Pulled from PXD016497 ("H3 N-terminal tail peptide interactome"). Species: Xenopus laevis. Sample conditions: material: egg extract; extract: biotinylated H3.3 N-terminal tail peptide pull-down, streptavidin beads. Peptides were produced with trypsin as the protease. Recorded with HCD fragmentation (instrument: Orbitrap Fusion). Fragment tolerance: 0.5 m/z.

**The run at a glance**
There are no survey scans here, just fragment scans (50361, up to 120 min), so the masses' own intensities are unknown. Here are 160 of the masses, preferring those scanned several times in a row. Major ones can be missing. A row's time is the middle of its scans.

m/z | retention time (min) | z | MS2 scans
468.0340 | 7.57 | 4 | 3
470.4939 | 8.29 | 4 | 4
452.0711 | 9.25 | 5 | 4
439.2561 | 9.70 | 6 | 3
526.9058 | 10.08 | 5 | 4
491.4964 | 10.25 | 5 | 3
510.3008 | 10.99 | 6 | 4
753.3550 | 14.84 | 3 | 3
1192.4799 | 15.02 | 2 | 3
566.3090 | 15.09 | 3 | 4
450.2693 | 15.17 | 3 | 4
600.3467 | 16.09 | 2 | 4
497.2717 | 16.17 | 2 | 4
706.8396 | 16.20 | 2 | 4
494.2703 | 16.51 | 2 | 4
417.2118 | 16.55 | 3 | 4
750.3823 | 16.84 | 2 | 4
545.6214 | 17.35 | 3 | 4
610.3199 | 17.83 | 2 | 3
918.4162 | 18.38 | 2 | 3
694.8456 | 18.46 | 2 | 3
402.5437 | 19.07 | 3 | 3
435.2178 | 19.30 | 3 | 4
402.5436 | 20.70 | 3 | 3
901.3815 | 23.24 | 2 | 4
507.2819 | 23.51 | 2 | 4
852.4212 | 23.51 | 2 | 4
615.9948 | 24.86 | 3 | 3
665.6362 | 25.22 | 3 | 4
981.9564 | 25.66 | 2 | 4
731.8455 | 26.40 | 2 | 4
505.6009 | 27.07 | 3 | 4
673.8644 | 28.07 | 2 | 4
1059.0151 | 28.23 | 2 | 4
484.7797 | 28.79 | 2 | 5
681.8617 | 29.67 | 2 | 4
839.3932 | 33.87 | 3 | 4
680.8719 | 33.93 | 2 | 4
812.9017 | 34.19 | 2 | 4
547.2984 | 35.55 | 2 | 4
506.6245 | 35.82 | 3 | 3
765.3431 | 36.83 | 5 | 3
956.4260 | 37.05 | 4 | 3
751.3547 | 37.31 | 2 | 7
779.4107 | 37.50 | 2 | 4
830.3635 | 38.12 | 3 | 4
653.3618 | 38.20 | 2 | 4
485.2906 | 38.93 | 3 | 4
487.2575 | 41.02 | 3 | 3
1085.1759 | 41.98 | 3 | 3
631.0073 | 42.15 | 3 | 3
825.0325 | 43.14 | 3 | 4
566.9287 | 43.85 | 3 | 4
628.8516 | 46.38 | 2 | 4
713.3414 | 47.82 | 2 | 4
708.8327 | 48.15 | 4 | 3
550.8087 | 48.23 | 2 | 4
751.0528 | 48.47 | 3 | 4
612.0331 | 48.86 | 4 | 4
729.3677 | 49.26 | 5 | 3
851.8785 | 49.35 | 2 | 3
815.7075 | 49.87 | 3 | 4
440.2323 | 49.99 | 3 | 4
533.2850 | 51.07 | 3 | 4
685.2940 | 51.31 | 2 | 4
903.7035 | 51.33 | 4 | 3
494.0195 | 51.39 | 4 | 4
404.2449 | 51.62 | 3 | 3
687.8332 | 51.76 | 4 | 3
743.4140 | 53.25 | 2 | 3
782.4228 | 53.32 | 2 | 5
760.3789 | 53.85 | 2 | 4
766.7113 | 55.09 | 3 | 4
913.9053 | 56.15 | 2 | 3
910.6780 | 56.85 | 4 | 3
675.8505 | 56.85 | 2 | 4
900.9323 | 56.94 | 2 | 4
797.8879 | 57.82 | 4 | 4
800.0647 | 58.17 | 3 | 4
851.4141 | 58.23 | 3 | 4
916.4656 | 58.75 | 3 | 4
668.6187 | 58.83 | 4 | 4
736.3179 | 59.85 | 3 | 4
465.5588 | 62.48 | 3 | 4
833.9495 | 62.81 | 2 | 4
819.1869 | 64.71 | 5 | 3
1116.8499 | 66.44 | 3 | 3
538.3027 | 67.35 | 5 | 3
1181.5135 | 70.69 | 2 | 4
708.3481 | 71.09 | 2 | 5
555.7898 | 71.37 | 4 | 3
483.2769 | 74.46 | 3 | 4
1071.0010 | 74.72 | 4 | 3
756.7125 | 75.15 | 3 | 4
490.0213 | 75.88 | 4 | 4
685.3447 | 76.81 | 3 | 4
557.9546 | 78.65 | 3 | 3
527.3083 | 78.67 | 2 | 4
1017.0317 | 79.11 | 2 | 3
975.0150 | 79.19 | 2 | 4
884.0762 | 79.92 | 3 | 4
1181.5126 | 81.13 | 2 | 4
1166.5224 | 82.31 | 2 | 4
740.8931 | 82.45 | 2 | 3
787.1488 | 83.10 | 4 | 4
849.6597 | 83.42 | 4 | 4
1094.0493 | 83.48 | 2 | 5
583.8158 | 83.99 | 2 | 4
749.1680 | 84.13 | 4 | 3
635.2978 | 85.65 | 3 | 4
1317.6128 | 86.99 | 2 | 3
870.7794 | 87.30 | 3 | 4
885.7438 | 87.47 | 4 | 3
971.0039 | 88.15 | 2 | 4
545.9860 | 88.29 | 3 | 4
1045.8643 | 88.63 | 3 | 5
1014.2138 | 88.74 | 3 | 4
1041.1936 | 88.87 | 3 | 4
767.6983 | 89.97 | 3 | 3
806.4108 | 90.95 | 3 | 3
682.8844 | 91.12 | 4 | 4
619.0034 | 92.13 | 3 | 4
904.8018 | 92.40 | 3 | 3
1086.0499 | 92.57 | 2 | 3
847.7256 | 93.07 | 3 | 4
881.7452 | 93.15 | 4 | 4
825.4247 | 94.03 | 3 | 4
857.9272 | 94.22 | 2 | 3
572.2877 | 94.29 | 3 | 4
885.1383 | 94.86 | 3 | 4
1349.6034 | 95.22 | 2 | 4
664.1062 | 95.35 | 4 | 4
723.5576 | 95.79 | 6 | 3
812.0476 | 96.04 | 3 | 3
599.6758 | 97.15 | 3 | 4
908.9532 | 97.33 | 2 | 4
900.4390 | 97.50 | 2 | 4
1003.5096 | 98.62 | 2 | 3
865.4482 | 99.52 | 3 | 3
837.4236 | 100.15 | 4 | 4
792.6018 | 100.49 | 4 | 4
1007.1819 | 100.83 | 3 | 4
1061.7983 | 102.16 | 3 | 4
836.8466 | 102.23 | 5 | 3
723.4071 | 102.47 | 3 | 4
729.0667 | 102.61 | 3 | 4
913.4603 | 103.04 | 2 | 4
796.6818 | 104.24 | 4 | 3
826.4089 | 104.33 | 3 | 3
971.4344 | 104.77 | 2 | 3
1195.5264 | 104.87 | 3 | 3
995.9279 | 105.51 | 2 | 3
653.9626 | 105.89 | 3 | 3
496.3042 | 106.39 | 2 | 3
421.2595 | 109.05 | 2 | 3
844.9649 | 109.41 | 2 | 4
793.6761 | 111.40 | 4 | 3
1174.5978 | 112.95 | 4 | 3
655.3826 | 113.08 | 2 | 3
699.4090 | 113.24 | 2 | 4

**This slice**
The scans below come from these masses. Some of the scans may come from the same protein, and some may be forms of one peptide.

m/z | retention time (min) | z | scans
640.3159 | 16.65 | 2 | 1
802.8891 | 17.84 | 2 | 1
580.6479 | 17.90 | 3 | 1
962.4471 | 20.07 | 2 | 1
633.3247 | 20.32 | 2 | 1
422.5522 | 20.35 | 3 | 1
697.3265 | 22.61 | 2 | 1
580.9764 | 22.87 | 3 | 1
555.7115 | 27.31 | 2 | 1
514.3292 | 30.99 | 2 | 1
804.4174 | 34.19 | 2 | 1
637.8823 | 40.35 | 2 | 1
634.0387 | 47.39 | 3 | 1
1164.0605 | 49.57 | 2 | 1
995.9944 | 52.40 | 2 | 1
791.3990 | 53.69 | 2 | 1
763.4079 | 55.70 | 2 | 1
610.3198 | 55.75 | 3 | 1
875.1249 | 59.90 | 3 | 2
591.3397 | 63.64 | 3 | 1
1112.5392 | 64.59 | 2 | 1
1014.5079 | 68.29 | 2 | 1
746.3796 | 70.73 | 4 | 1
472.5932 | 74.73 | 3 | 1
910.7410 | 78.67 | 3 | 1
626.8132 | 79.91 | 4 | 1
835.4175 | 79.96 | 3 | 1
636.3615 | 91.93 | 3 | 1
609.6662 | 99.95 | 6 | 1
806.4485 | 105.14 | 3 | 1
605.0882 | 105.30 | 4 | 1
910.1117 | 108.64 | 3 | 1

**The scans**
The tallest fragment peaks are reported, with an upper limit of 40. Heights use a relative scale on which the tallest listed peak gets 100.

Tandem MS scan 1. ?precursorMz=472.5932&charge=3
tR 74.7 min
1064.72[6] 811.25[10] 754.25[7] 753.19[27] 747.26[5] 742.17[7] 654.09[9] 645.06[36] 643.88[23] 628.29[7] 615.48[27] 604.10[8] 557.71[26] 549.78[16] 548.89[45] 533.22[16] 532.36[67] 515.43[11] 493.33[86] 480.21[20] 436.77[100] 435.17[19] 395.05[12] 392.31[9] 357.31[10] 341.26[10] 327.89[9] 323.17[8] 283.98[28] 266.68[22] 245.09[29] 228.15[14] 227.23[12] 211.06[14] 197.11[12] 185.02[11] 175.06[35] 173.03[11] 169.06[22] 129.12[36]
Fragment ions:
m/z 175.06: y(1) +R
m/z 435.17: y(3) +FL
m/z 532.36: y(4) +P
m/z 266.68: y(4) 2+
m/z 645.06: y(5) +L
m/z 323.17: y(5) 2+
m/z 436.77: y(7) 2+ +AR
m/z 493.33: y(8) 2+ +L
m/z 557.71: y(9) 2+ +E
m/z 615.48: y(10) 2+ +D
m/z 643.88: y(11) 2+ +G
m/z 628.29: y(5)-NH3
m/z 548.89: y(9)-H2O 2+
m/z 169.06: b(2)-H2O
m/z 283.98: b(3)-H2O
m/z 533.22: y(4) isotope
Candidate: EGDELARLPFLR (99%)

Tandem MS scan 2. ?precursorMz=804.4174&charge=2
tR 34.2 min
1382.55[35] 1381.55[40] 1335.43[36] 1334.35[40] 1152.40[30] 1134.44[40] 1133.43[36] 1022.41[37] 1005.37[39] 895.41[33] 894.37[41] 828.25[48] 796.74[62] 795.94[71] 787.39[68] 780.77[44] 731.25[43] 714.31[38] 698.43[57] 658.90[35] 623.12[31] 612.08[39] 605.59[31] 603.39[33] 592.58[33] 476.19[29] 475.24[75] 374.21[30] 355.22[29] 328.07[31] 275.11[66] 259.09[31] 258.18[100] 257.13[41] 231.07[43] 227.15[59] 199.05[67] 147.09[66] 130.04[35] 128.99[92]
Fragment ions:
m/z 147.09: y(1) +K
m/z 275.11: y(2) +Q
m/z 374.21: y(3) +V
m/z 475.24: y(4) +T
m/z 603.39: y(5) +Q
m/z 731.25: y(6) +Q
m/z 894.37: y(7) +Y
m/z 1022.41: y(8) +Q
m/z 1381.55: y(11) +TEE
m/z 227.15: b(2) +LL
m/z 328.07: b(3) +T
m/z 714.31: b(6) +EEQ
m/z 1005.37: b(8) +YQ
m/z 1133.43: b(9) +Q
m/z 128.99: y(1)-H2O
m/z 257.13: y(2)-H2O
m/z 199.05: a(2)
m/z 476.19: y(4) isotope
m/z 1382.55: y(11) isotope
Candidate: LLTEEQYQQTVQK (99%)

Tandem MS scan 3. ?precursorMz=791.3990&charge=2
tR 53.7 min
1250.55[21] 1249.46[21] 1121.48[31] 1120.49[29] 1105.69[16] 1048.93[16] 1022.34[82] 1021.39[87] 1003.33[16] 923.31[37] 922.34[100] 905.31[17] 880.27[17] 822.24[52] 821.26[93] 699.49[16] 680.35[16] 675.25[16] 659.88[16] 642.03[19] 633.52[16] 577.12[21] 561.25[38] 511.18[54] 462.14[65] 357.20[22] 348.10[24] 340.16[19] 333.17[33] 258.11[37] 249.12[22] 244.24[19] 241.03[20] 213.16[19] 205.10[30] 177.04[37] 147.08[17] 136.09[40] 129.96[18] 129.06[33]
Fragment ions:
m/z 147.08: y(1) +K
m/z 348.10: y(3) +NS
m/z 511.18: y(4) +Y
m/z 821.26: y(7) +PNV
m/z 922.34: y(8) +T
m/z 1021.39: y(9) +V
m/z 1120.49: y(10) +V
m/z 1249.46: y(11) +E
m/z 205.10: b(2) +GF
m/z 333.17: b(3) +Q
m/z 462.14: b(4) +E
m/z 561.25: b(5) +V
m/z 129.06: y(1)-H2O
m/z 905.31: y(8)-NH3
m/z 1003.33: y(9)-H2O
m/z 680.35: y(12)-H2O 2+
m/z 177.04: a(2)
m/z 136.09: immonium Y
m/z 822.24: y(7) isotope
m/z 923.31: y(8) isotope
Candidate: GFQEVVTPNVYNSK (99%)

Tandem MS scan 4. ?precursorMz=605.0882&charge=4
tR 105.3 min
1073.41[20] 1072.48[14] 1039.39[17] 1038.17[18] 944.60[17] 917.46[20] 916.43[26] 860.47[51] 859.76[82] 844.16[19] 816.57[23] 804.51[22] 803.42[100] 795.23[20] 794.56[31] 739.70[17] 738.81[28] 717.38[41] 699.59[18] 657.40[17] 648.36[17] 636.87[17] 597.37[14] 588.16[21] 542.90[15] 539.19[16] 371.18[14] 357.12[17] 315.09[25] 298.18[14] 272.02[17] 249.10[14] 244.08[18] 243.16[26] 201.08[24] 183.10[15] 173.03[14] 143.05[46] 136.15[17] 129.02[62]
Fragment ions:
m/z 717.38: y(6)
m/z 816.57: y(7) +V
m/z 944.60: y(8) +Q
m/z 657.40: y(11) 2+ +LKQ
m/z 738.81: y(12) 2+ +Y
m/z 803.42: y(13) 2+ +E
m/z 859.76: y(14) 2+ +I
m/z 916.43: y(15) 2+ +I
m/z 1038.17: y(17) 2+ +DQ
m/z 143.05: b(2) +AA
m/z 272.02: b(3) +E
m/z 129.02: y(1)-H2O
m/z 794.56: y(13)-H2O 2+ or b(8)-H2O
m/z 136.15: immonium Y
Candidate: AAEADQIIEYLKQQVSLLKEK (99%)

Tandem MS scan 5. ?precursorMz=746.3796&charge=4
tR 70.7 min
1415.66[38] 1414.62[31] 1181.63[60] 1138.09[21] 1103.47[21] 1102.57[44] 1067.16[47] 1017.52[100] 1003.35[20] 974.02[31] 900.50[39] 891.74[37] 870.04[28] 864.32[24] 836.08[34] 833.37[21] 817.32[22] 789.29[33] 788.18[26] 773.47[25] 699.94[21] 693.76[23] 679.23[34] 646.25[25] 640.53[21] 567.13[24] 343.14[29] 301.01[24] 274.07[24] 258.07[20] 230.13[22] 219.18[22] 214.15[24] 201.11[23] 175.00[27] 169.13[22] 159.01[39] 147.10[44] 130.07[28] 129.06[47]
Fragment ions:
m/z 147.10: y(1) +K
m/z 274.07: y(4) 2+ +REN
m/z 817.32: y(7) +ASL
m/z 1003.35: y(8) +W
m/z 1414.62: y(12)
m/z 836.08: y(14) 2+ +EK
m/z 900.50: y(15) 2+ +Q
m/z 974.02: y(16) 2+ +F
m/z 1017.52: y(17) 2+ +S
m/z 1067.16: y(18) 2+ +V
m/z 1102.57: y(19) 2+ +A
m/z 1138.09: y(20) 2+ +A
m/z 1181.63: y(21) 2+ +S
m/z 788.18: y(21) 3+
m/z 175.00: b(2) +SS
m/z 129.06: y(1)-H2O
m/z 214.15: b(3)-H2O
m/z 301.01: b(4)-H2O
m/z 646.25: b(14)-H2O 2+ or b(14)-NH3 2+
m/z 864.32: y(23) 3+ or b(25) 3+
m/z 159.01: immonium W
Candidate: SSGSADLSAAVSFQEKPSINWASLRENK selected as M+3 (99%)

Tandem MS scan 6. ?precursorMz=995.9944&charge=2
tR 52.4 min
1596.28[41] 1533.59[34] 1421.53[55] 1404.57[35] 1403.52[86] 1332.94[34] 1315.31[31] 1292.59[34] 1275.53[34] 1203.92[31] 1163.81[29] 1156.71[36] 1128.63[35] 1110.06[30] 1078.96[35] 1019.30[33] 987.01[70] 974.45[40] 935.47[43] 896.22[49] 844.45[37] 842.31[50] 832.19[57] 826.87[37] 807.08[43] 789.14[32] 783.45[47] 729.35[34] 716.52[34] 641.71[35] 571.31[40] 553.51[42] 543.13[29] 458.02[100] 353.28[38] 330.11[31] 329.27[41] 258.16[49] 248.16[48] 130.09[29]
Fragment ions:
m/z 248.16: y(2) +TK
m/z 935.47: y(8)
m/z 1163.81: y(10) +LD
m/z 1292.59: y(11) +E
m/z 1533.59: y(13) +IQ
m/z 832.19: y(14) 2+ +E
m/z 896.22: y(15) 2+ +Q
m/z 329.27: b(3) +SLQ
m/z 571.31: b(5) +EI
m/z 130.09: y(1)-NH3
m/z 543.13: a(5)
m/z 987.01: p-H2O 2+
Candidate: SLQEIQELDKDDESLTK (99%)

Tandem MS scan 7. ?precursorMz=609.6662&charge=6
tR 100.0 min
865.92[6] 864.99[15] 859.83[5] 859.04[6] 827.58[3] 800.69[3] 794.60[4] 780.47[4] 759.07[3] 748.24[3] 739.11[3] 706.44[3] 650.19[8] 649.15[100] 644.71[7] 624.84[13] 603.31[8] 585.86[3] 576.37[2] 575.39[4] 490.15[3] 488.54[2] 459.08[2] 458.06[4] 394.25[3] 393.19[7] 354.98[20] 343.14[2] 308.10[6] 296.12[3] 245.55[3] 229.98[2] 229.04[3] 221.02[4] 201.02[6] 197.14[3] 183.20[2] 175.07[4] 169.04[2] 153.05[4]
Fragment ions:
m/z 175.07: y(1) +R
m/z 201.02: b(2) +SL
m/z 649.15: b(6)
m/z 650.19: b(6) isotope
Candidate: SLSPTYIELM[Oxidation]RPVSELIRPRSKPAEVREPER selected as M+1 (55%); other (45%)

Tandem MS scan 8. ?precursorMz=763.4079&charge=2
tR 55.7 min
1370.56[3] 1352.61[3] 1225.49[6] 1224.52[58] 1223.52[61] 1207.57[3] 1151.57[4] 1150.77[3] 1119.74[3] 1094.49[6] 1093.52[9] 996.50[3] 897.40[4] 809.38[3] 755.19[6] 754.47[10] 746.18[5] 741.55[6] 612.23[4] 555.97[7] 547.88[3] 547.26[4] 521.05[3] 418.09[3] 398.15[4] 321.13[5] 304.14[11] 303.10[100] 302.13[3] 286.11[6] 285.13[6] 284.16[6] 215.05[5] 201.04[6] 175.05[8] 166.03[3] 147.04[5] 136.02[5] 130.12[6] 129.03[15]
Fragment ions:
m/z 175.05: y(1) +R
m/z 303.10: y(2) +Q
m/z 418.09: y(3) +D
m/z 555.97: y(9) 2+
m/z 215.05: b(2) +[Acetyl]-AT
m/z 302.13: b(3) +S
m/z 612.23: b(6) +NPV
m/z 1223.52: b(11)
m/z 285.13: y(2)-H2O
m/z 897.40: y(7)-NH3
m/z 996.50: y(8)-NH3
m/z 1093.52: y(9)-NH3
m/z 1207.57: y(10)-NH3
m/z 284.16: b(3)-H2O
m/z 398.15: b(4)-H2O
m/z 754.47: p-H2O 2+
m/z 1094.49: y(9)-NH3 isotope
Candidate: [Acetyl]-ATSNPVLNRLDQR (99%)

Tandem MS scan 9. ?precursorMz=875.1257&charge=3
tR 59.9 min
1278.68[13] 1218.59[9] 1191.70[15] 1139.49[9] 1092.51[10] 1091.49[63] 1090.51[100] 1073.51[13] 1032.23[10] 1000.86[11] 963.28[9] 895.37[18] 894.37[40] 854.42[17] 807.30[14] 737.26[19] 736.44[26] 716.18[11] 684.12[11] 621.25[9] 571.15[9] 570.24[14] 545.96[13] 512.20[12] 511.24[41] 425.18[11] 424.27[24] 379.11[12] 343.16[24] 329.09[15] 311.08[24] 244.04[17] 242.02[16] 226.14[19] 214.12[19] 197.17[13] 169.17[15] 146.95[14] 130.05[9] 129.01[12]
Fragment ions:
m/z 146.95: y(1) +K
m/z 343.16: y(3) +PV
m/z 511.24: y(5) +PA
m/z 736.44: y(7) +PQ
m/z 807.30: y(8) +A
m/z 894.37: y(9) +S
m/z 1090.51: y(11) +PV
m/z 545.96: y(11) 2+
m/z 1278.68: y(13) +ST
m/z 242.02: b(2) +QI
m/z 329.09: b(3) +S
m/z 129.01: y(1)-H2O
m/z 621.25: y(6)-H2O
m/z 1073.51: y(11)-NH3
m/z 311.08: b(3)-H2O
m/z 424.27: b(4)-H2O
m/z 214.12: a(2)
m/z 1191.70: y(25) 2+ or y(12)
m/z 512.20: y(5) isotope
m/z 895.37: y(9) isotope
Candidate: QISIPASTSANSSTSTPVSAPQPAPVK (90%)

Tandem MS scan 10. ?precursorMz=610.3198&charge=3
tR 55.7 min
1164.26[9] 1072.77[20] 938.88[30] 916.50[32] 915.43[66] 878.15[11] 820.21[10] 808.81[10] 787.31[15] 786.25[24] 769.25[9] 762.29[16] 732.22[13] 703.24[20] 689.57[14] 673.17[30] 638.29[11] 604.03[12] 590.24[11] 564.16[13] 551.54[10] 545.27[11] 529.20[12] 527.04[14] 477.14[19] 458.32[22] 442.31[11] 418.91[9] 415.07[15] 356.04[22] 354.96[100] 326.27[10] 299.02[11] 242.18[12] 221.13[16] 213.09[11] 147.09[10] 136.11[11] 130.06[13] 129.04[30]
Fragment ions:
m/z 147.09: y(1) +K
m/z 477.14: y(4) +TND
m/z 590.24: y(5) +L
m/z 703.24: y(6) +L
m/z 915.43: y(8) +PD
m/z 458.32: y(8) 2+
m/z 545.27: b(4)
m/z 673.17: b(5) +Q
m/z 786.25: b(6) +I
m/z 564.16: b(9) 2+ +QPD
m/z 129.04: y(1)-H2O
m/z 213.09: b(2)-NH3
m/z 527.04: b(4)-H2O
m/z 769.25: b(6)-NH3
m/z 787.31: b(6) isotope
m/z 916.50: y(8) isotope
Candidate: KTWEQIQPDLLTNDK (99%)

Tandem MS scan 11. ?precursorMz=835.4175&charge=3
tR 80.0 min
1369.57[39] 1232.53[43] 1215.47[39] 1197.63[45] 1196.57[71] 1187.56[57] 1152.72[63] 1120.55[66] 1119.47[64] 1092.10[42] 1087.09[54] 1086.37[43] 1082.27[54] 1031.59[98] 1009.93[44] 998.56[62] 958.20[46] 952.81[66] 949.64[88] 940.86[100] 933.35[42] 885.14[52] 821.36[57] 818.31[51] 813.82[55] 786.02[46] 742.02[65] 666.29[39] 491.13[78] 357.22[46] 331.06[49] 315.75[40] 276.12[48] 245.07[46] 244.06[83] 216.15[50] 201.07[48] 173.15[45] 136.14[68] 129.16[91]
Fragment ions:
m/z 276.12: y(2) +EK
m/z 491.13: y(4) +SK
m/z 818.31: y(7) +VLD
m/z 933.35: y(8) +D
m/z 1119.47: y(9) +W
m/z 1232.53: y(10) +L
m/z 1369.57: y(11) +H
m/z 742.02: y(12) 2+ +I
m/z 821.36: y(14) 2+ +AS
m/z 885.14: y(15) 2+ +Q
m/z 949.64: y(16) 2+ +E
m/z 1152.72: y(19) 2+ +DQY
m/z 1196.57: y(20) 2+ +S
m/z 201.07: b(2) +LS
m/z 136.14: immonium Y
Candidate: LSDQYEQASIHLWDVLDSKEK (99%)

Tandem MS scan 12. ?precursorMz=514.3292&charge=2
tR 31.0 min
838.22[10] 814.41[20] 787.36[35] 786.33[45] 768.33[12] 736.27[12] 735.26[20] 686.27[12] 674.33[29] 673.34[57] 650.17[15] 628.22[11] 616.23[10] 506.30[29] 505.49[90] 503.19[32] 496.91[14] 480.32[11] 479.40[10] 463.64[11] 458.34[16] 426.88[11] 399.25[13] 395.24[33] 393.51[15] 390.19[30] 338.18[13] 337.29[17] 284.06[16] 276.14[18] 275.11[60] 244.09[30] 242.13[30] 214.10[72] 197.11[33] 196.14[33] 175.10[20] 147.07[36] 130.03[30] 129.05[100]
Fragment ions:
m/z 147.07: y(1) +K
m/z 275.11: y(2) +K
m/z 390.19: y(3) +D
m/z 503.19: y(4) +I
m/z 616.23: y(5) +I
m/z 673.34: y(6) +G
m/z 786.33: y(7) +L
m/z 242.13: b(2) +QI
m/z 129.05: y(1)-H2O
m/z 214.10: a(2)
m/z 337.29: y(6) 2+ or b(3)-H2O
m/z 505.49: p-H2O 2+
m/z 674.33: y(6) isotope
Candidate: QILGIIDKK (99%)

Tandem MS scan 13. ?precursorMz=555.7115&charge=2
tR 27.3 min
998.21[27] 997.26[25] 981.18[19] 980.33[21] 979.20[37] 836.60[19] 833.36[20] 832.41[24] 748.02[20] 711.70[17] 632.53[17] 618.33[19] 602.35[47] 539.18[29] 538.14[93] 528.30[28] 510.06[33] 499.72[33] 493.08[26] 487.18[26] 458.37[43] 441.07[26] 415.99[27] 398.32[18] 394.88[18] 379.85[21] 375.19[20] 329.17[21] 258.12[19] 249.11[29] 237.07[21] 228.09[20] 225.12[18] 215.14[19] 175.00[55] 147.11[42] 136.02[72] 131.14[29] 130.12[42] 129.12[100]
Fragment ions: no ion series assigned
Candidate: none found

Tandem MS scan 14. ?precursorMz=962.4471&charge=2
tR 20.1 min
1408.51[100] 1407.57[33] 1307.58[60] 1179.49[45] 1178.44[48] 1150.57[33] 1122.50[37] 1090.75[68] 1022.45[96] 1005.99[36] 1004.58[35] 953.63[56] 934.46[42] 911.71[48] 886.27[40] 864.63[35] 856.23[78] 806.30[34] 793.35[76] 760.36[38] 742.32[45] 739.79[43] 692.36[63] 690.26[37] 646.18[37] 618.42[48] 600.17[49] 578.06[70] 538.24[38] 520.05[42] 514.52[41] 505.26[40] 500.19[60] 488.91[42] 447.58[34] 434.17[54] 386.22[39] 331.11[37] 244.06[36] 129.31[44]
Fragment ions:
m/z 692.36: y(8)
m/z 793.35: y(9) +T
m/z 864.63: y(10) +A
m/z 1022.45: y(12) +AS
m/z 1178.44: y(14) +GV
m/z 1407.57: y(16) +TQ
m/z 739.79: y(17) 2+ +A
m/z 244.06: b(2) +NE
m/z 500.19: b(5)-NH3
m/z 600.17: b(6)-H2O
m/z 331.11: a(3)
m/z 953.63: p-H2O 2+
m/z 1179.49: y(14) isotope
Candidate: NEDSATQGVASATGTSSAAAK (99%)

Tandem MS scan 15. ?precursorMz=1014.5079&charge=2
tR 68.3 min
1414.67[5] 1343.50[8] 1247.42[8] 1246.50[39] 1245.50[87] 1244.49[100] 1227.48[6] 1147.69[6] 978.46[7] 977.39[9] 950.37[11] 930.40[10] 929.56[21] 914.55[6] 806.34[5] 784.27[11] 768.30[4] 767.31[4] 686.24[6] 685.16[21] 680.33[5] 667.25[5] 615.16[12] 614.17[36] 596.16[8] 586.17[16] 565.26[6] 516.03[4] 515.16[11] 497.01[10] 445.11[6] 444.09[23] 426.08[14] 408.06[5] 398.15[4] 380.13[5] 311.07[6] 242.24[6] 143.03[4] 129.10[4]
Fragment ions:
m/z 565.26: y(5)
m/z 806.34: y(7) +IQ
m/z 977.39: y(9) +GN
m/z 1244.49: y(12) +PGI
m/z 1343.50: y(13) +V
m/z 1414.67: y(14) +A
m/z 929.56: y(19) 2+
m/z 614.17: b(7)
m/z 685.16: b(8) +A
m/z 784.27: b(9) +V
m/z 129.10: y(1)-H2O
m/z 1227.48: y(12)-NH3
m/z 596.16: b(7)-H2O
m/z 667.25: b(8)-H2O
m/z 143.03: a(2)
m/z 586.17: a(7)
m/z 615.16: b(7) isotope
m/z 686.24: b(8) isotope
m/z 978.46: y(9) isotope
m/z 1245.50: y(12) isotope
Candidate: AVPGSSDAVPGIGNIQSEAMK (90%)

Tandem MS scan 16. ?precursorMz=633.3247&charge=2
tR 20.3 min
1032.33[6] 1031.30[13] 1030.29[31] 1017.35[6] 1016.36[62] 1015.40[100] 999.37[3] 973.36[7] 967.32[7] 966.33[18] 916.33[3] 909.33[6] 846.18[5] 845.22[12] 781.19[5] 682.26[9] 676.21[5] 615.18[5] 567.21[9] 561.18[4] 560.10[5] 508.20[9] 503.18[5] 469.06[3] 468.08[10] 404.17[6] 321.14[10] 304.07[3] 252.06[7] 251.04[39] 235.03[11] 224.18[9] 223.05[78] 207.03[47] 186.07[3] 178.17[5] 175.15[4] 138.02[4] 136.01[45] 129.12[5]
Fragment ions:
m/z 175.15: y(1) +R
m/z 676.21: y(5)
m/z 1015.40: y(8) +PLE
m/z 508.20: y(8) 2+
m/z 251.04: b(2) +HI
m/z 223.05: a(2)
m/z 1016.36: y(8) isotope
Candidate: HIPLEQMQNR (90%)

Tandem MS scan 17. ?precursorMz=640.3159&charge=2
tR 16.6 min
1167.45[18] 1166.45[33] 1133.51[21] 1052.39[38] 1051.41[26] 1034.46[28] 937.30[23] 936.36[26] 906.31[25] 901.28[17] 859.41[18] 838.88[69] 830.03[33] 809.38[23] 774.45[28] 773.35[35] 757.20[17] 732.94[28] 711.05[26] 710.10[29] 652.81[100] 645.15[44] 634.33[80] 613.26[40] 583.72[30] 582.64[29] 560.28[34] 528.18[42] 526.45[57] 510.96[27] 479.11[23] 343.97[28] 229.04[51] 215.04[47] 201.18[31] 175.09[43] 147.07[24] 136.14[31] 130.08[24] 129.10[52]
Fragment ions:
m/z 147.07: y(1) +K
m/z 645.15: y(5)
m/z 773.35: y(6) +Q
m/z 936.36: y(7) +Y
m/z 1051.41: y(8) +D
m/z 526.45: y(8) 2+
m/z 1166.45: y(9) +D
m/z 583.72: y(9) 2+
m/z 229.04: b(2) +LD
m/z 343.97: b(3) +D
m/z 906.31: b(7)
m/z 1133.51: b(9) +LN
m/z 129.10: y(1)-H2O
m/z 1034.46: y(8)-NH3
m/z 201.18: a(2)
m/z 479.11: a(4)
m/z 136.14: immonium Y
m/z 1167.45: y(9) isotope
Candidate: LDDYQDRLNK (95%)

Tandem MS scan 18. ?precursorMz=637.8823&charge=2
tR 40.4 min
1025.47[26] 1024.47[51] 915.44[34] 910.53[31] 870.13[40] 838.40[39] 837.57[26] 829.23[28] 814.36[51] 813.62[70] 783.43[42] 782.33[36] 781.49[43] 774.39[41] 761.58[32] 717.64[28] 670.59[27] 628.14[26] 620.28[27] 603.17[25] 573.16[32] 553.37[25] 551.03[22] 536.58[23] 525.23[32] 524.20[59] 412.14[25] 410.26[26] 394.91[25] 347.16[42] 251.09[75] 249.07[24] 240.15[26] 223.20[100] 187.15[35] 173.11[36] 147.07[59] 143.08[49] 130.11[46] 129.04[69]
Fragment ions:
m/z 147.07: y(1) +K
m/z 813.62: y(8)
m/z 910.53: y(9) +P
m/z 1024.47: y(10) +N
m/z 251.09: b(2) +HI
m/z 774.39: b(8)
m/z 129.04: y(1)-H2O
m/z 347.16: b(3)-H2O
m/z 223.20: a(2)
m/z 1025.47: y(10) isotope
Candidate: HINPVAAALIQK (90%)

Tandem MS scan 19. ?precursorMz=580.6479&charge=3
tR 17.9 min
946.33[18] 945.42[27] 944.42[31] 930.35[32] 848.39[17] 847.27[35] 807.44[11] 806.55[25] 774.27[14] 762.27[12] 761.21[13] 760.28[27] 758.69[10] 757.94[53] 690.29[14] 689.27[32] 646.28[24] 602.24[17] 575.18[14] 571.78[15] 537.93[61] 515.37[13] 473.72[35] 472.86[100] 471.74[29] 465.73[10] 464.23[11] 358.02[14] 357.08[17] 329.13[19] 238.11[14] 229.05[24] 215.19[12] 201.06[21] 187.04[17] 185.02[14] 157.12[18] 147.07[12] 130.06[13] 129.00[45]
Fragment ions:
m/z 575.18: y(5)
m/z 646.28: y(6) +A
m/z 757.94: y(14) 2+
m/z 806.55: y(15) 2+ +P
m/z 537.93: y(15) 3+
m/z 157.12: y(1)-H2O
m/z 464.23: b(5)-NH3
m/z 774.27: y(7) or b(15)-H2O 2+
Candidate: KPPASENELKAVDVSR (90%)

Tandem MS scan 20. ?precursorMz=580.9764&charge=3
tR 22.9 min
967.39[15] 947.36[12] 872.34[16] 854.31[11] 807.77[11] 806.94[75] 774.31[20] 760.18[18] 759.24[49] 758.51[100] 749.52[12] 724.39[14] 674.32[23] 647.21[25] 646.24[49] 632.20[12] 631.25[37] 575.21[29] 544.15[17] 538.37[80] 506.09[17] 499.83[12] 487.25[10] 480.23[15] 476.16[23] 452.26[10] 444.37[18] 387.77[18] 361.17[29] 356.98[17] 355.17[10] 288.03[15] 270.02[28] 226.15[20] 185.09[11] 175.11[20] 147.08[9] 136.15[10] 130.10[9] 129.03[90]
Fragment ions:
m/z 175.11: y(1) +R
m/z 361.17: y(3) +VS
m/z 476.16: y(4) +D
m/z 575.21: y(5) +V
m/z 646.24: y(6) +A
m/z 774.31: y(7) +K
m/z 387.77: y(7) 2+
m/z 444.37: y(8) 2+ +L
m/z 631.25: y(11) 2+ +EDE
m/z 674.32: y(12) 2+ +S
m/z 758.51: y(14) 2+ +PA
m/z 506.09: y(14) 3+
m/z 806.94: y(15) 2+ +P
m/z 538.37: y(15) 3+
m/z 226.15: b(2) +KP
m/z 854.31: b(8)
m/z 967.39: b(9) +L
m/z 499.83: y(9)-H2O 2+ or y(14)-H2O 3+
m/z 647.21: y(6) isotope
Candidate: KPPASEDELKAVDVSR (99%)

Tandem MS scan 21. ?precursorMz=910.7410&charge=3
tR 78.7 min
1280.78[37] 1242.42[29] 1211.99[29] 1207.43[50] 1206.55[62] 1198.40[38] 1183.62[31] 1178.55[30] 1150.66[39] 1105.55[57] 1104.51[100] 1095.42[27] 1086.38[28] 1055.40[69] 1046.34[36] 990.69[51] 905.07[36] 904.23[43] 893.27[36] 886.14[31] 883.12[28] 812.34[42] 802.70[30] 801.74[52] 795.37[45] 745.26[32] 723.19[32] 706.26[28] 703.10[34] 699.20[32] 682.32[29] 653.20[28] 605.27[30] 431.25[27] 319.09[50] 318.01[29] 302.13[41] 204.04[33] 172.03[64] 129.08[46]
Fragment ions:
m/z 204.04: y(2) +GK
m/z 318.01: y(3) +N
m/z 431.25: y(4) +L
m/z 723.19: y(6) +YE
m/z 893.27: y(8) +AV
m/z 801.74: y(14) 2+
m/z 990.69: y(17) 2+ +FDD
m/z 1055.40: y(18) 2+ +E
m/z 1104.51: y(19) 2+ +V
m/z 1206.55: y(21) 2+ +GF
m/z 172.03: b(2) +NG
m/z 319.09: b(3) +F
m/z 1086.38: b(19) 2+
m/z 1150.66: b(20) 2+ +E
m/z 129.08: y(1)-H2O
m/z 706.26: y(6)-NH3
m/z 1095.42: y(19)-H2O 2+
m/z 795.37: b(14)-H2O 2+
Candidate: NGFGFVEFDDHRDADDAVYELNGK (99%)

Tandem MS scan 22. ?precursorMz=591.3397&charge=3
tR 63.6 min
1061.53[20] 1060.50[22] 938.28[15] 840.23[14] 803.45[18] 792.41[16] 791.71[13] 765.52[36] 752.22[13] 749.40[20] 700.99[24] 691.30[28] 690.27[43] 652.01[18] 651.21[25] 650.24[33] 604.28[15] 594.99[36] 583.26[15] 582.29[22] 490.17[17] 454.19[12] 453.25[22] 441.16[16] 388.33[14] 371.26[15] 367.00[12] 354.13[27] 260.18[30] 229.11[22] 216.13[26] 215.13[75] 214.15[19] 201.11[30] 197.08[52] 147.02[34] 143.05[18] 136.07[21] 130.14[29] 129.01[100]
Fragment ions:
m/z 147.02: y(1) +K
m/z 260.18: y(2) +I
m/z 490.17: y(4) +TE
m/z 690.27: y(6) +VT
m/z 803.45: y(7) +I
m/z 1060.50: y(9) +EQ
m/z 594.99: y(10) 2+ +K
m/z 700.99: y(12) 2+ +VL
m/z 765.52: y(13) 2+ +E
m/z 129.01: y(1)-H2O
m/z 354.13: b(3)-H2O
m/z 453.25: b(4)-H2O
m/z 582.29: b(10)-H2O 2+
m/z 215.13: a(2)
Candidate: EIEVLKEQIVTTEIK (99%)

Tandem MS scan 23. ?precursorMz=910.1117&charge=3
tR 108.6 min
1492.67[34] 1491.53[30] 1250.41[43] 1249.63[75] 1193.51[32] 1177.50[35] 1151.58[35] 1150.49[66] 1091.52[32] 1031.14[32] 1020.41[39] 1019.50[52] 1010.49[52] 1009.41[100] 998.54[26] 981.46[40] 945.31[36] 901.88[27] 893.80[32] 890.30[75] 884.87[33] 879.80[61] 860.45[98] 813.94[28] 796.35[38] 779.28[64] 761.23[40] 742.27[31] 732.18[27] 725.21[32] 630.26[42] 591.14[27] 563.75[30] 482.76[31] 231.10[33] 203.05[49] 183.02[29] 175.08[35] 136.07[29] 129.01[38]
Fragment ions:
m/z 175.08: y(1) +R
m/z 630.26: y(6)
m/z 761.23: y(7) +M
m/z 890.30: y(8) +E
m/z 1019.50: y(9) +E
m/z 1150.49: y(10) +M
m/z 1491.53: y(15)
m/z 860.45: y(17) 2+ +PM
m/z 1249.63: y(25) 2+
m/z 231.10: b(2) +TE
m/z 742.27: b(7)
m/z 1009.41: b(10) +GPL
m/z 203.05: a(2)
m/z 1010.49: b(10) isotope
m/z 1020.41: y(9) isotope
m/z 1151.58: y(10) isotope
m/z 1492.67: y(15) isotope
Candidate: TEPSRGNGPLPMGGGGLMEEMSALLAR (90%)

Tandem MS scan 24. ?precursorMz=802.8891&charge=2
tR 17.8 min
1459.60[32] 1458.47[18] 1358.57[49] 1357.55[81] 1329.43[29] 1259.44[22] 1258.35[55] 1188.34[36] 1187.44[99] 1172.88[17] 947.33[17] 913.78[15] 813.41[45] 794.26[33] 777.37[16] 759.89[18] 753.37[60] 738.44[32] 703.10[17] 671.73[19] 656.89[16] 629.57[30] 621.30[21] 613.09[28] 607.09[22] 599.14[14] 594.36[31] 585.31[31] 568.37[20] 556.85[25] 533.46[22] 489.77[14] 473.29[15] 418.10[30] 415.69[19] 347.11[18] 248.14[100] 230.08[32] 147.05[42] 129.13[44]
Fragment ions:
m/z 147.05: y(1) +K
m/z 248.14: y(2) +T
m/z 347.11: y(3) +V
m/z 418.10: y(4) +A
m/z 533.46: y(5) +D
m/z 813.41: b(7)
m/z 1187.44: b(10) +QMD
m/z 594.36: b(10) 2+
m/z 1258.35: b(11) +A
m/z 1357.55: b(12) +V
m/z 1458.47: b(13) +T
m/z 129.13: y(1)-H2O
m/z 794.26: p-H2O 2+
m/z 1188.34: b(10) isotope
m/z 1259.44: b(11) isotope
m/z 1358.57: b(12) isotope
Candidate: GERLNQDQMDAVTK (90%)

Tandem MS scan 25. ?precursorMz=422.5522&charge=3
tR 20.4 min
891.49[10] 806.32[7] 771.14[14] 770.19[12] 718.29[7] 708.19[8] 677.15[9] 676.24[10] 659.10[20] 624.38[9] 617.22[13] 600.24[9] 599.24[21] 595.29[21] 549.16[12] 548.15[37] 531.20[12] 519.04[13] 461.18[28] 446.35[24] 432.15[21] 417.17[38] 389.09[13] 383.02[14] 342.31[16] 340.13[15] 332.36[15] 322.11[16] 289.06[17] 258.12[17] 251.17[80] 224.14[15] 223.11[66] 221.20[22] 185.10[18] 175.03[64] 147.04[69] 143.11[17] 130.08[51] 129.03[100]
Same neutral mass as scan 16, at another charge and at about the same time. Shared peaks include scan 16's b(2), y(1) and y(5).
Fragment ions:
m/z 175.03: y(1) +R
m/z 289.06: y(2) +N
m/z 417.17: y(3) +Q
m/z 548.15: y(4) +M
m/z 676.24: y(5) +Q
m/z 251.17: b(2) +HI
m/z 461.18: b(4) +PL
m/z 718.29: b(6) +EQ
m/z 531.20: y(4)-NH3
m/z 223.11: a(2)
m/z 549.16: y(4) isotope
Candidate: HIPLEQMQNR (99%)

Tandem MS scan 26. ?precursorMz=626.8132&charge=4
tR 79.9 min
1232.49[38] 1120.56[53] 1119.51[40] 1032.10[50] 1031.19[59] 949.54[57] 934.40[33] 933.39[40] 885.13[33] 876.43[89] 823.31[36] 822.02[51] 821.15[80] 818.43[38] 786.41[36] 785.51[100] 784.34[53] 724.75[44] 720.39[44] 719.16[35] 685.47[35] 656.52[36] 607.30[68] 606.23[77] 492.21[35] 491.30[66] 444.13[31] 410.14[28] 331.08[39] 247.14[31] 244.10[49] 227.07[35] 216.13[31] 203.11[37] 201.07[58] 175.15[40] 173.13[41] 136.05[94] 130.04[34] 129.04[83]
The same neutral mass as scan 11, at another charge and at about the same time. The peaks in common include that scan's y(4), y(7), y(8), y(9), y(10), y(14) 2+, y(15) 2+ and y(16) 2+.
Fragment ions:
m/z 491.30: y(4)
m/z 606.23: y(5) +D
m/z 818.43: y(7) +VL
m/z 410.14: y(7) 2+
m/z 933.39: y(8) +D
m/z 1119.51: y(9) +W
m/z 1232.49: y(10) +L
m/z 685.47: y(11) 2+ +H
m/z 785.51: y(13) 2+ +SI
m/z 821.15: y(14) 2+ +A
m/z 885.13: y(15) 2+ +Q
m/z 949.54: y(16) 2+ +E
m/z 1031.19: y(17) 2+ +Y
m/z 201.07: b(2) +LS
m/z 444.13: b(4) +DQ
m/z 129.04: y(1)-H2O
m/z 173.13: a(2)
m/z 136.05: immonium Y
Candidate: LSDQYEQASIHLWDVLDSKEK (99%)

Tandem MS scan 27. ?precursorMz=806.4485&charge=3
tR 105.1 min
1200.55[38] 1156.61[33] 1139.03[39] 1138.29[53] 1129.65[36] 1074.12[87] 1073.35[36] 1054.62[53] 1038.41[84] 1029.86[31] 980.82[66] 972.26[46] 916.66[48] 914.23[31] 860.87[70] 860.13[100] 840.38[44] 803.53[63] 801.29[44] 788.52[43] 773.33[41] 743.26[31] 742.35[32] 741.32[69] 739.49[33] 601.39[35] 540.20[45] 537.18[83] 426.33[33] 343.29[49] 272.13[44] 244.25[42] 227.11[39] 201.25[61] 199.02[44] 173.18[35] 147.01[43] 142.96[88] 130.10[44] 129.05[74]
Same neutral mass as scan 4, in a different charge state and at about the same time. Recurring here: scan 4's b(2), b(3), y(13) 2+, y(14) 2+, y(15) 2+ and y(17) 2+.
Fragment ions:
m/z 147.01: y(1) +K
m/z 1200.55: y(10)
m/z 803.53: y(13) 2+ +EYL
m/z 860.13: y(14) 2+ +I
m/z 916.66: y(15) 2+ +I
m/z 980.82: y(16) 2+ +Q
m/z 1038.41: y(17) 2+ +D
m/z 1138.29: y(19) 2+ +EA
m/z 142.96: b(2) +AA
m/z 272.13: b(3) +E
m/z 343.29: b(4) +A
m/z 801.29: b(14) 2+
m/z 129.05: y(1)-H2O
Candidate: AAEADQIIEYLKQQVSLLKEK (99%)

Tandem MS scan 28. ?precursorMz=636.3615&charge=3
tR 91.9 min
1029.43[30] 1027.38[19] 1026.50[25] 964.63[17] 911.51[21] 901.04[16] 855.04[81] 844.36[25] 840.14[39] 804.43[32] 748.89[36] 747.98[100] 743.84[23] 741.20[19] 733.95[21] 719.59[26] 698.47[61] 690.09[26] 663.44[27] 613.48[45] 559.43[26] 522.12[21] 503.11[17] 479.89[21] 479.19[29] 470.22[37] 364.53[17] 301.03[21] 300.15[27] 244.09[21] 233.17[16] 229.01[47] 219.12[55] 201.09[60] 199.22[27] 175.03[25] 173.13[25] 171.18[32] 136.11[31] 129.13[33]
Fragment ions:
m/z 175.03: y(1) +R
m/z 613.48: y(11) 2+
m/z 719.59: y(13) 2+ +LV
m/z 747.98: y(14) 2+ +G
m/z 804.43: y(15) 2+ +L
m/z 840.14: y(16) 2+ +A
m/z 229.01: b(2) +DL
m/z 300.15: b(3) +A
m/z 470.22: b(5) +LG
m/z 201.09: a(2)
Candidate: DLALGLVPGDRLVEINGR (90%)

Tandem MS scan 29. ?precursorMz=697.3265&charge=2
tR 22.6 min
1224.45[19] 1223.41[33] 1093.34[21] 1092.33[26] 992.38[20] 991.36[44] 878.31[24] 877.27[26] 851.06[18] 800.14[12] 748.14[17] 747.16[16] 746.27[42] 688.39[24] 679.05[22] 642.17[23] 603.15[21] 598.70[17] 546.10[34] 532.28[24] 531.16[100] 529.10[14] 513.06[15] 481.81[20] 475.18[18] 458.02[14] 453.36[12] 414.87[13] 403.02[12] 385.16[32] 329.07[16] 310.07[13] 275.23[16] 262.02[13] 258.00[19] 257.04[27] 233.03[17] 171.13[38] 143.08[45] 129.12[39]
Fragment ions:
m/z 262.02: y(2) +DK
m/z 531.16: y(5) +PTA
m/z 746.27: y(7) +SQ
m/z 877.27: y(8) +M
m/z 991.36: y(9) +N
m/z 1092.33: y(10) +T
m/z 1223.41: y(11) +M
m/z 171.13: b(2) +AV
m/z 403.02: b(4) +MT
m/z 129.12: y(1)-H2O
m/z 642.17: y(6)-NH3
m/z 603.15: y(11)-H2O 2+
m/z 385.16: b(4)-H2O
m/z 143.08: a(2)
m/z 688.39: p-H2O 2+
m/z 532.28: y(5) isotope
m/z 747.16: y(7) isotope
m/z 992.38: y(9) isotope
m/z 1093.34: y(10) isotope
m/z 1224.45: y(11) isotope
Candidate: AVMTNMSQPTADK (99%)

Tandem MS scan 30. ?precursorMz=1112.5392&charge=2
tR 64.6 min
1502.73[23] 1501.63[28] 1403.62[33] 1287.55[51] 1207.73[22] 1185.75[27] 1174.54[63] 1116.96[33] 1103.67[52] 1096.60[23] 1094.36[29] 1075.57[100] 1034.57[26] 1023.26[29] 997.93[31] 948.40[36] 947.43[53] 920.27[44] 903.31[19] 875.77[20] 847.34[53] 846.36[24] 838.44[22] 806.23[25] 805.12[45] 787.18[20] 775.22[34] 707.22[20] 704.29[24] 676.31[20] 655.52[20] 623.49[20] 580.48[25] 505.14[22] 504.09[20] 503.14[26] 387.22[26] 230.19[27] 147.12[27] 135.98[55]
Fragment ions:
m/z 147.12: y(1) +K
m/z 503.14: y(4) +VQE
m/z 704.29: y(6) +NS
m/z 775.22: y(7) +A
m/z 846.36: y(8) +A
m/z 947.43: y(9) +T
m/z 1075.57: y(10) +Q
m/z 1174.54: y(11) +V
m/z 1287.55: y(12) +L
m/z 1501.63: y(14) +VD
m/z 997.93: y(18) 2+
m/z 230.19: b(2) +QT
m/z 387.22: y(3)-NH3
m/z 505.14: b(4)-NH3
m/z 920.27: b(8)-NH3
m/z 1103.67: p-H2O 2+
m/z 135.98: immonium Y
m/z 948.40: y(9) isotope
Candidate: QTYESNVDLVQTAANSVQEK (99%)

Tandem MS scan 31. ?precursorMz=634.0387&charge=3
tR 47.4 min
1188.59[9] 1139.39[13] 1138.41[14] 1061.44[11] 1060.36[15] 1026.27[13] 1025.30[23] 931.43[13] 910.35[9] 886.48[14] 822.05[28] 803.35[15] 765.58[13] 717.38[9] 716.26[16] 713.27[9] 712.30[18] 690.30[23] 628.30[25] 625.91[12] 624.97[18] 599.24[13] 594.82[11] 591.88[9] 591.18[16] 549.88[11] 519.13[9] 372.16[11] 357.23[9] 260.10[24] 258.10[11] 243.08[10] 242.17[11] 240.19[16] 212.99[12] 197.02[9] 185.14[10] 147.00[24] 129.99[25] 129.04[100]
Relative to scan 22, this peptide measures about 128.10 Da heavier. Recurring here: scan 22's y(1), y(2), y(6), y(7), y(9), y(10) 2+ and y(13) 2+.
Fragment ions:
m/z 147.00: y(1) +K
m/z 260.10: y(2) +I
m/z 591.18: y(5) +TTE
m/z 690.30: y(6) +V
m/z 803.35: y(7) +I
m/z 931.43: y(8) +Q
m/z 1060.36: y(9) +E
m/z 1188.59: y(10) +K
m/z 594.82: y(10) 2+
m/z 765.58: y(13) 2+ +EVL
m/z 822.05: y(14) 2+ +I
m/z 886.48: y(15) 2+ +E
m/z 258.10: b(2) +KE
m/z 599.24: b(5) +IEV
m/z 712.30: b(6) +L
m/z 129.04: y(1)-H2O
m/z 372.16: y(3)-NH3
m/z 628.30: p-H2O 3+
m/z 713.27: b(6) isotope
m/z 1061.44: y(9) isotope
Candidate: KEIEVLKEQIVTTEIK (99%)

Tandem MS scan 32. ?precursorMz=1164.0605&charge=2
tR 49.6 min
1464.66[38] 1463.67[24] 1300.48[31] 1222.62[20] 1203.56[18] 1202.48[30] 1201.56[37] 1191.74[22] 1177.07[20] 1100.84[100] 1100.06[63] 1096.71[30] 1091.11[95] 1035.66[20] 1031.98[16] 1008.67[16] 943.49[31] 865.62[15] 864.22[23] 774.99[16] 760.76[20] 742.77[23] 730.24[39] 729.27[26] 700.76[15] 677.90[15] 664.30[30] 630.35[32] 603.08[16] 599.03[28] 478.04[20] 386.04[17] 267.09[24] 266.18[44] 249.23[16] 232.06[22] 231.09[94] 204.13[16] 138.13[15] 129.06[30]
Fragment ions:
m/z 630.35: y(6)
m/z 729.27: y(7) +V
m/z 943.49: y(9) +VD
m/z 1201.56: y(11) +EE
m/z 1300.48: y(12) +V
m/z 1463.67: y(13) +Y
m/z 1031.98: y(19) 2+
m/z 1100.06: y(20) 2+ +H
m/z 266.18: b(2) +KH
m/z 478.04: b(4) +PD
m/z 664.30: b(6) +AD
m/z 864.22: b(8) +SL
m/z 1091.11: y(20)-H2O 2+
m/z 249.23: b(2)-NH3
m/z 1202.48: y(11) isotope
Candidate: KHPDADSLYVEEVDVGEATPR (99%)

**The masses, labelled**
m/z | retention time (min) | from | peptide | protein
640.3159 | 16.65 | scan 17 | LDDYQDRLNK | caprin1.L
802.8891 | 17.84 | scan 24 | GERLNQDQMDAVTK | caprin1.L
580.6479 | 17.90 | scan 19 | KPPASENELKAVDVSR | a variant or close relative of aimp1.S
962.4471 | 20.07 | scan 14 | NEDSATQGVASATGTSSAAAK | enah.S
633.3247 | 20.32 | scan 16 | HIPLEQMQNR | aimp1.S
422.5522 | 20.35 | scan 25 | HIPLEQMQNR | aimp1.S
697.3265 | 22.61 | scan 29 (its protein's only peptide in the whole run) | AVMTNMSQPTADK | agfg1.S (rests on one peptide)
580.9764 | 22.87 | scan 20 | KPPASEDELKAVDVSR | aimp1.S
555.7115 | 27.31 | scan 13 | unlabelled | -
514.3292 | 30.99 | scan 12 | QILGIIDKK | caprin1.L
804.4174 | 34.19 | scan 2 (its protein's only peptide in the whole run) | LLTEEQYQQTVQK | mrps22.L (rests on one peptide)
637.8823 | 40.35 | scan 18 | HINPVAAALIQK | plk1
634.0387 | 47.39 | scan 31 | KEIEVLKEQIVTTEIK | aimp1.S
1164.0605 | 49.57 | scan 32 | KHPDADSLYVEEVDVGEATPR | aimp1.S
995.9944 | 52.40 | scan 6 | SLQEIQELDKDDESLTK | arhgdig.S
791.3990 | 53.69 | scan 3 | GFQEVVTPNVYNSK | threonine--tRNA ligase (A0A974I5X7)
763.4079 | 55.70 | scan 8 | [Acetyl]-ATSNPVLNRLDQR | aimp1.S
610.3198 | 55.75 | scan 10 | KTWEQIQPDLLTNDK | aimp1.S
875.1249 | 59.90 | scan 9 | QISIPASTSANSSTSTPVSAPQPAPVK | a variant or close relative of aimp1.S
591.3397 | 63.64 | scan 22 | EIEVLKEQIVTTEIK | aimp1.S
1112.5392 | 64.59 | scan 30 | QTYESNVDLVQTAANSVQEK | Nogo
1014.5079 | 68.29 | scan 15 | AVPGSSDAVPGIGNIQSEAMK | caprin1.L
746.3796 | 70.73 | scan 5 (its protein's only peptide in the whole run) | SSGSADLSAAVSFQEKPSINWASLRENK selected as M+3 | ddx43.L (rests on one peptide)
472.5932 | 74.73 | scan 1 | EGDELARLPFLR | plk1
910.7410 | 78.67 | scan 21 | NGFGFVEFDDHRDADDAVYELNGK | RRM domain-containing protein (A0A974H8E8)
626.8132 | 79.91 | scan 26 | LSDQYEQASIHLWDVLDSKEK | a variant or close relative of caprin1.L
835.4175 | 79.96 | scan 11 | LSDQYEQASIHLWDVLDSKEK | a variant or close relative of caprin1.L
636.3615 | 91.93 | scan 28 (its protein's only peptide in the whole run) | DLALGLVPGDRLVEINGR | myo18a.L (rests on one peptide)
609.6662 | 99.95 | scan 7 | SLSPTYIELM[Oxidation]RPVSELIRPRSKPAEVREPER selected as M+1 (uncertain) | Titin (A0A8J1LRF8), if the peptide is right
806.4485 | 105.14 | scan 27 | AAEADQIIEYLKQQVSLLKEK | a variant or close relative of aimp1.S
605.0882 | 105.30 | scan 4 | AAEADQIIEYLKQQVSLLKEK | a variant or close relative of aimp1.S
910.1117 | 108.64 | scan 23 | TEPSRGNGPLPMGGGGLMEEMSALLAR | enah.S

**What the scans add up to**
- Scans 1 and 18: 2 peptides of Serine/threonine-protein kinase PLK1 (plk1, P70032). These scans cover residues 264-275 and 495-506 of its 598 residues.
- Scans 4, 8, 9, 10, 16, 19, 20, 22, 25, 27, 31 and 32: 10 peptides of Aminoacyl tRNA synthetase complex-interacting multifunctional protein 1 S homeolog isoform X1 (aimp1.S, A0A8J0TR51) or of its close relatives.
- Scans 11, 12, 15, 17, 24 and 26: 5 peptides of Uncharacterized protein LOC100653491 (caprin1.L, B7ZQZ7) or of its close relatives.
- Scans 14 and 23: 2 peptides of Protein enabled homolog (enah.S, A0A1L8G107). These scans cover residues 639-686 of its 802 residues.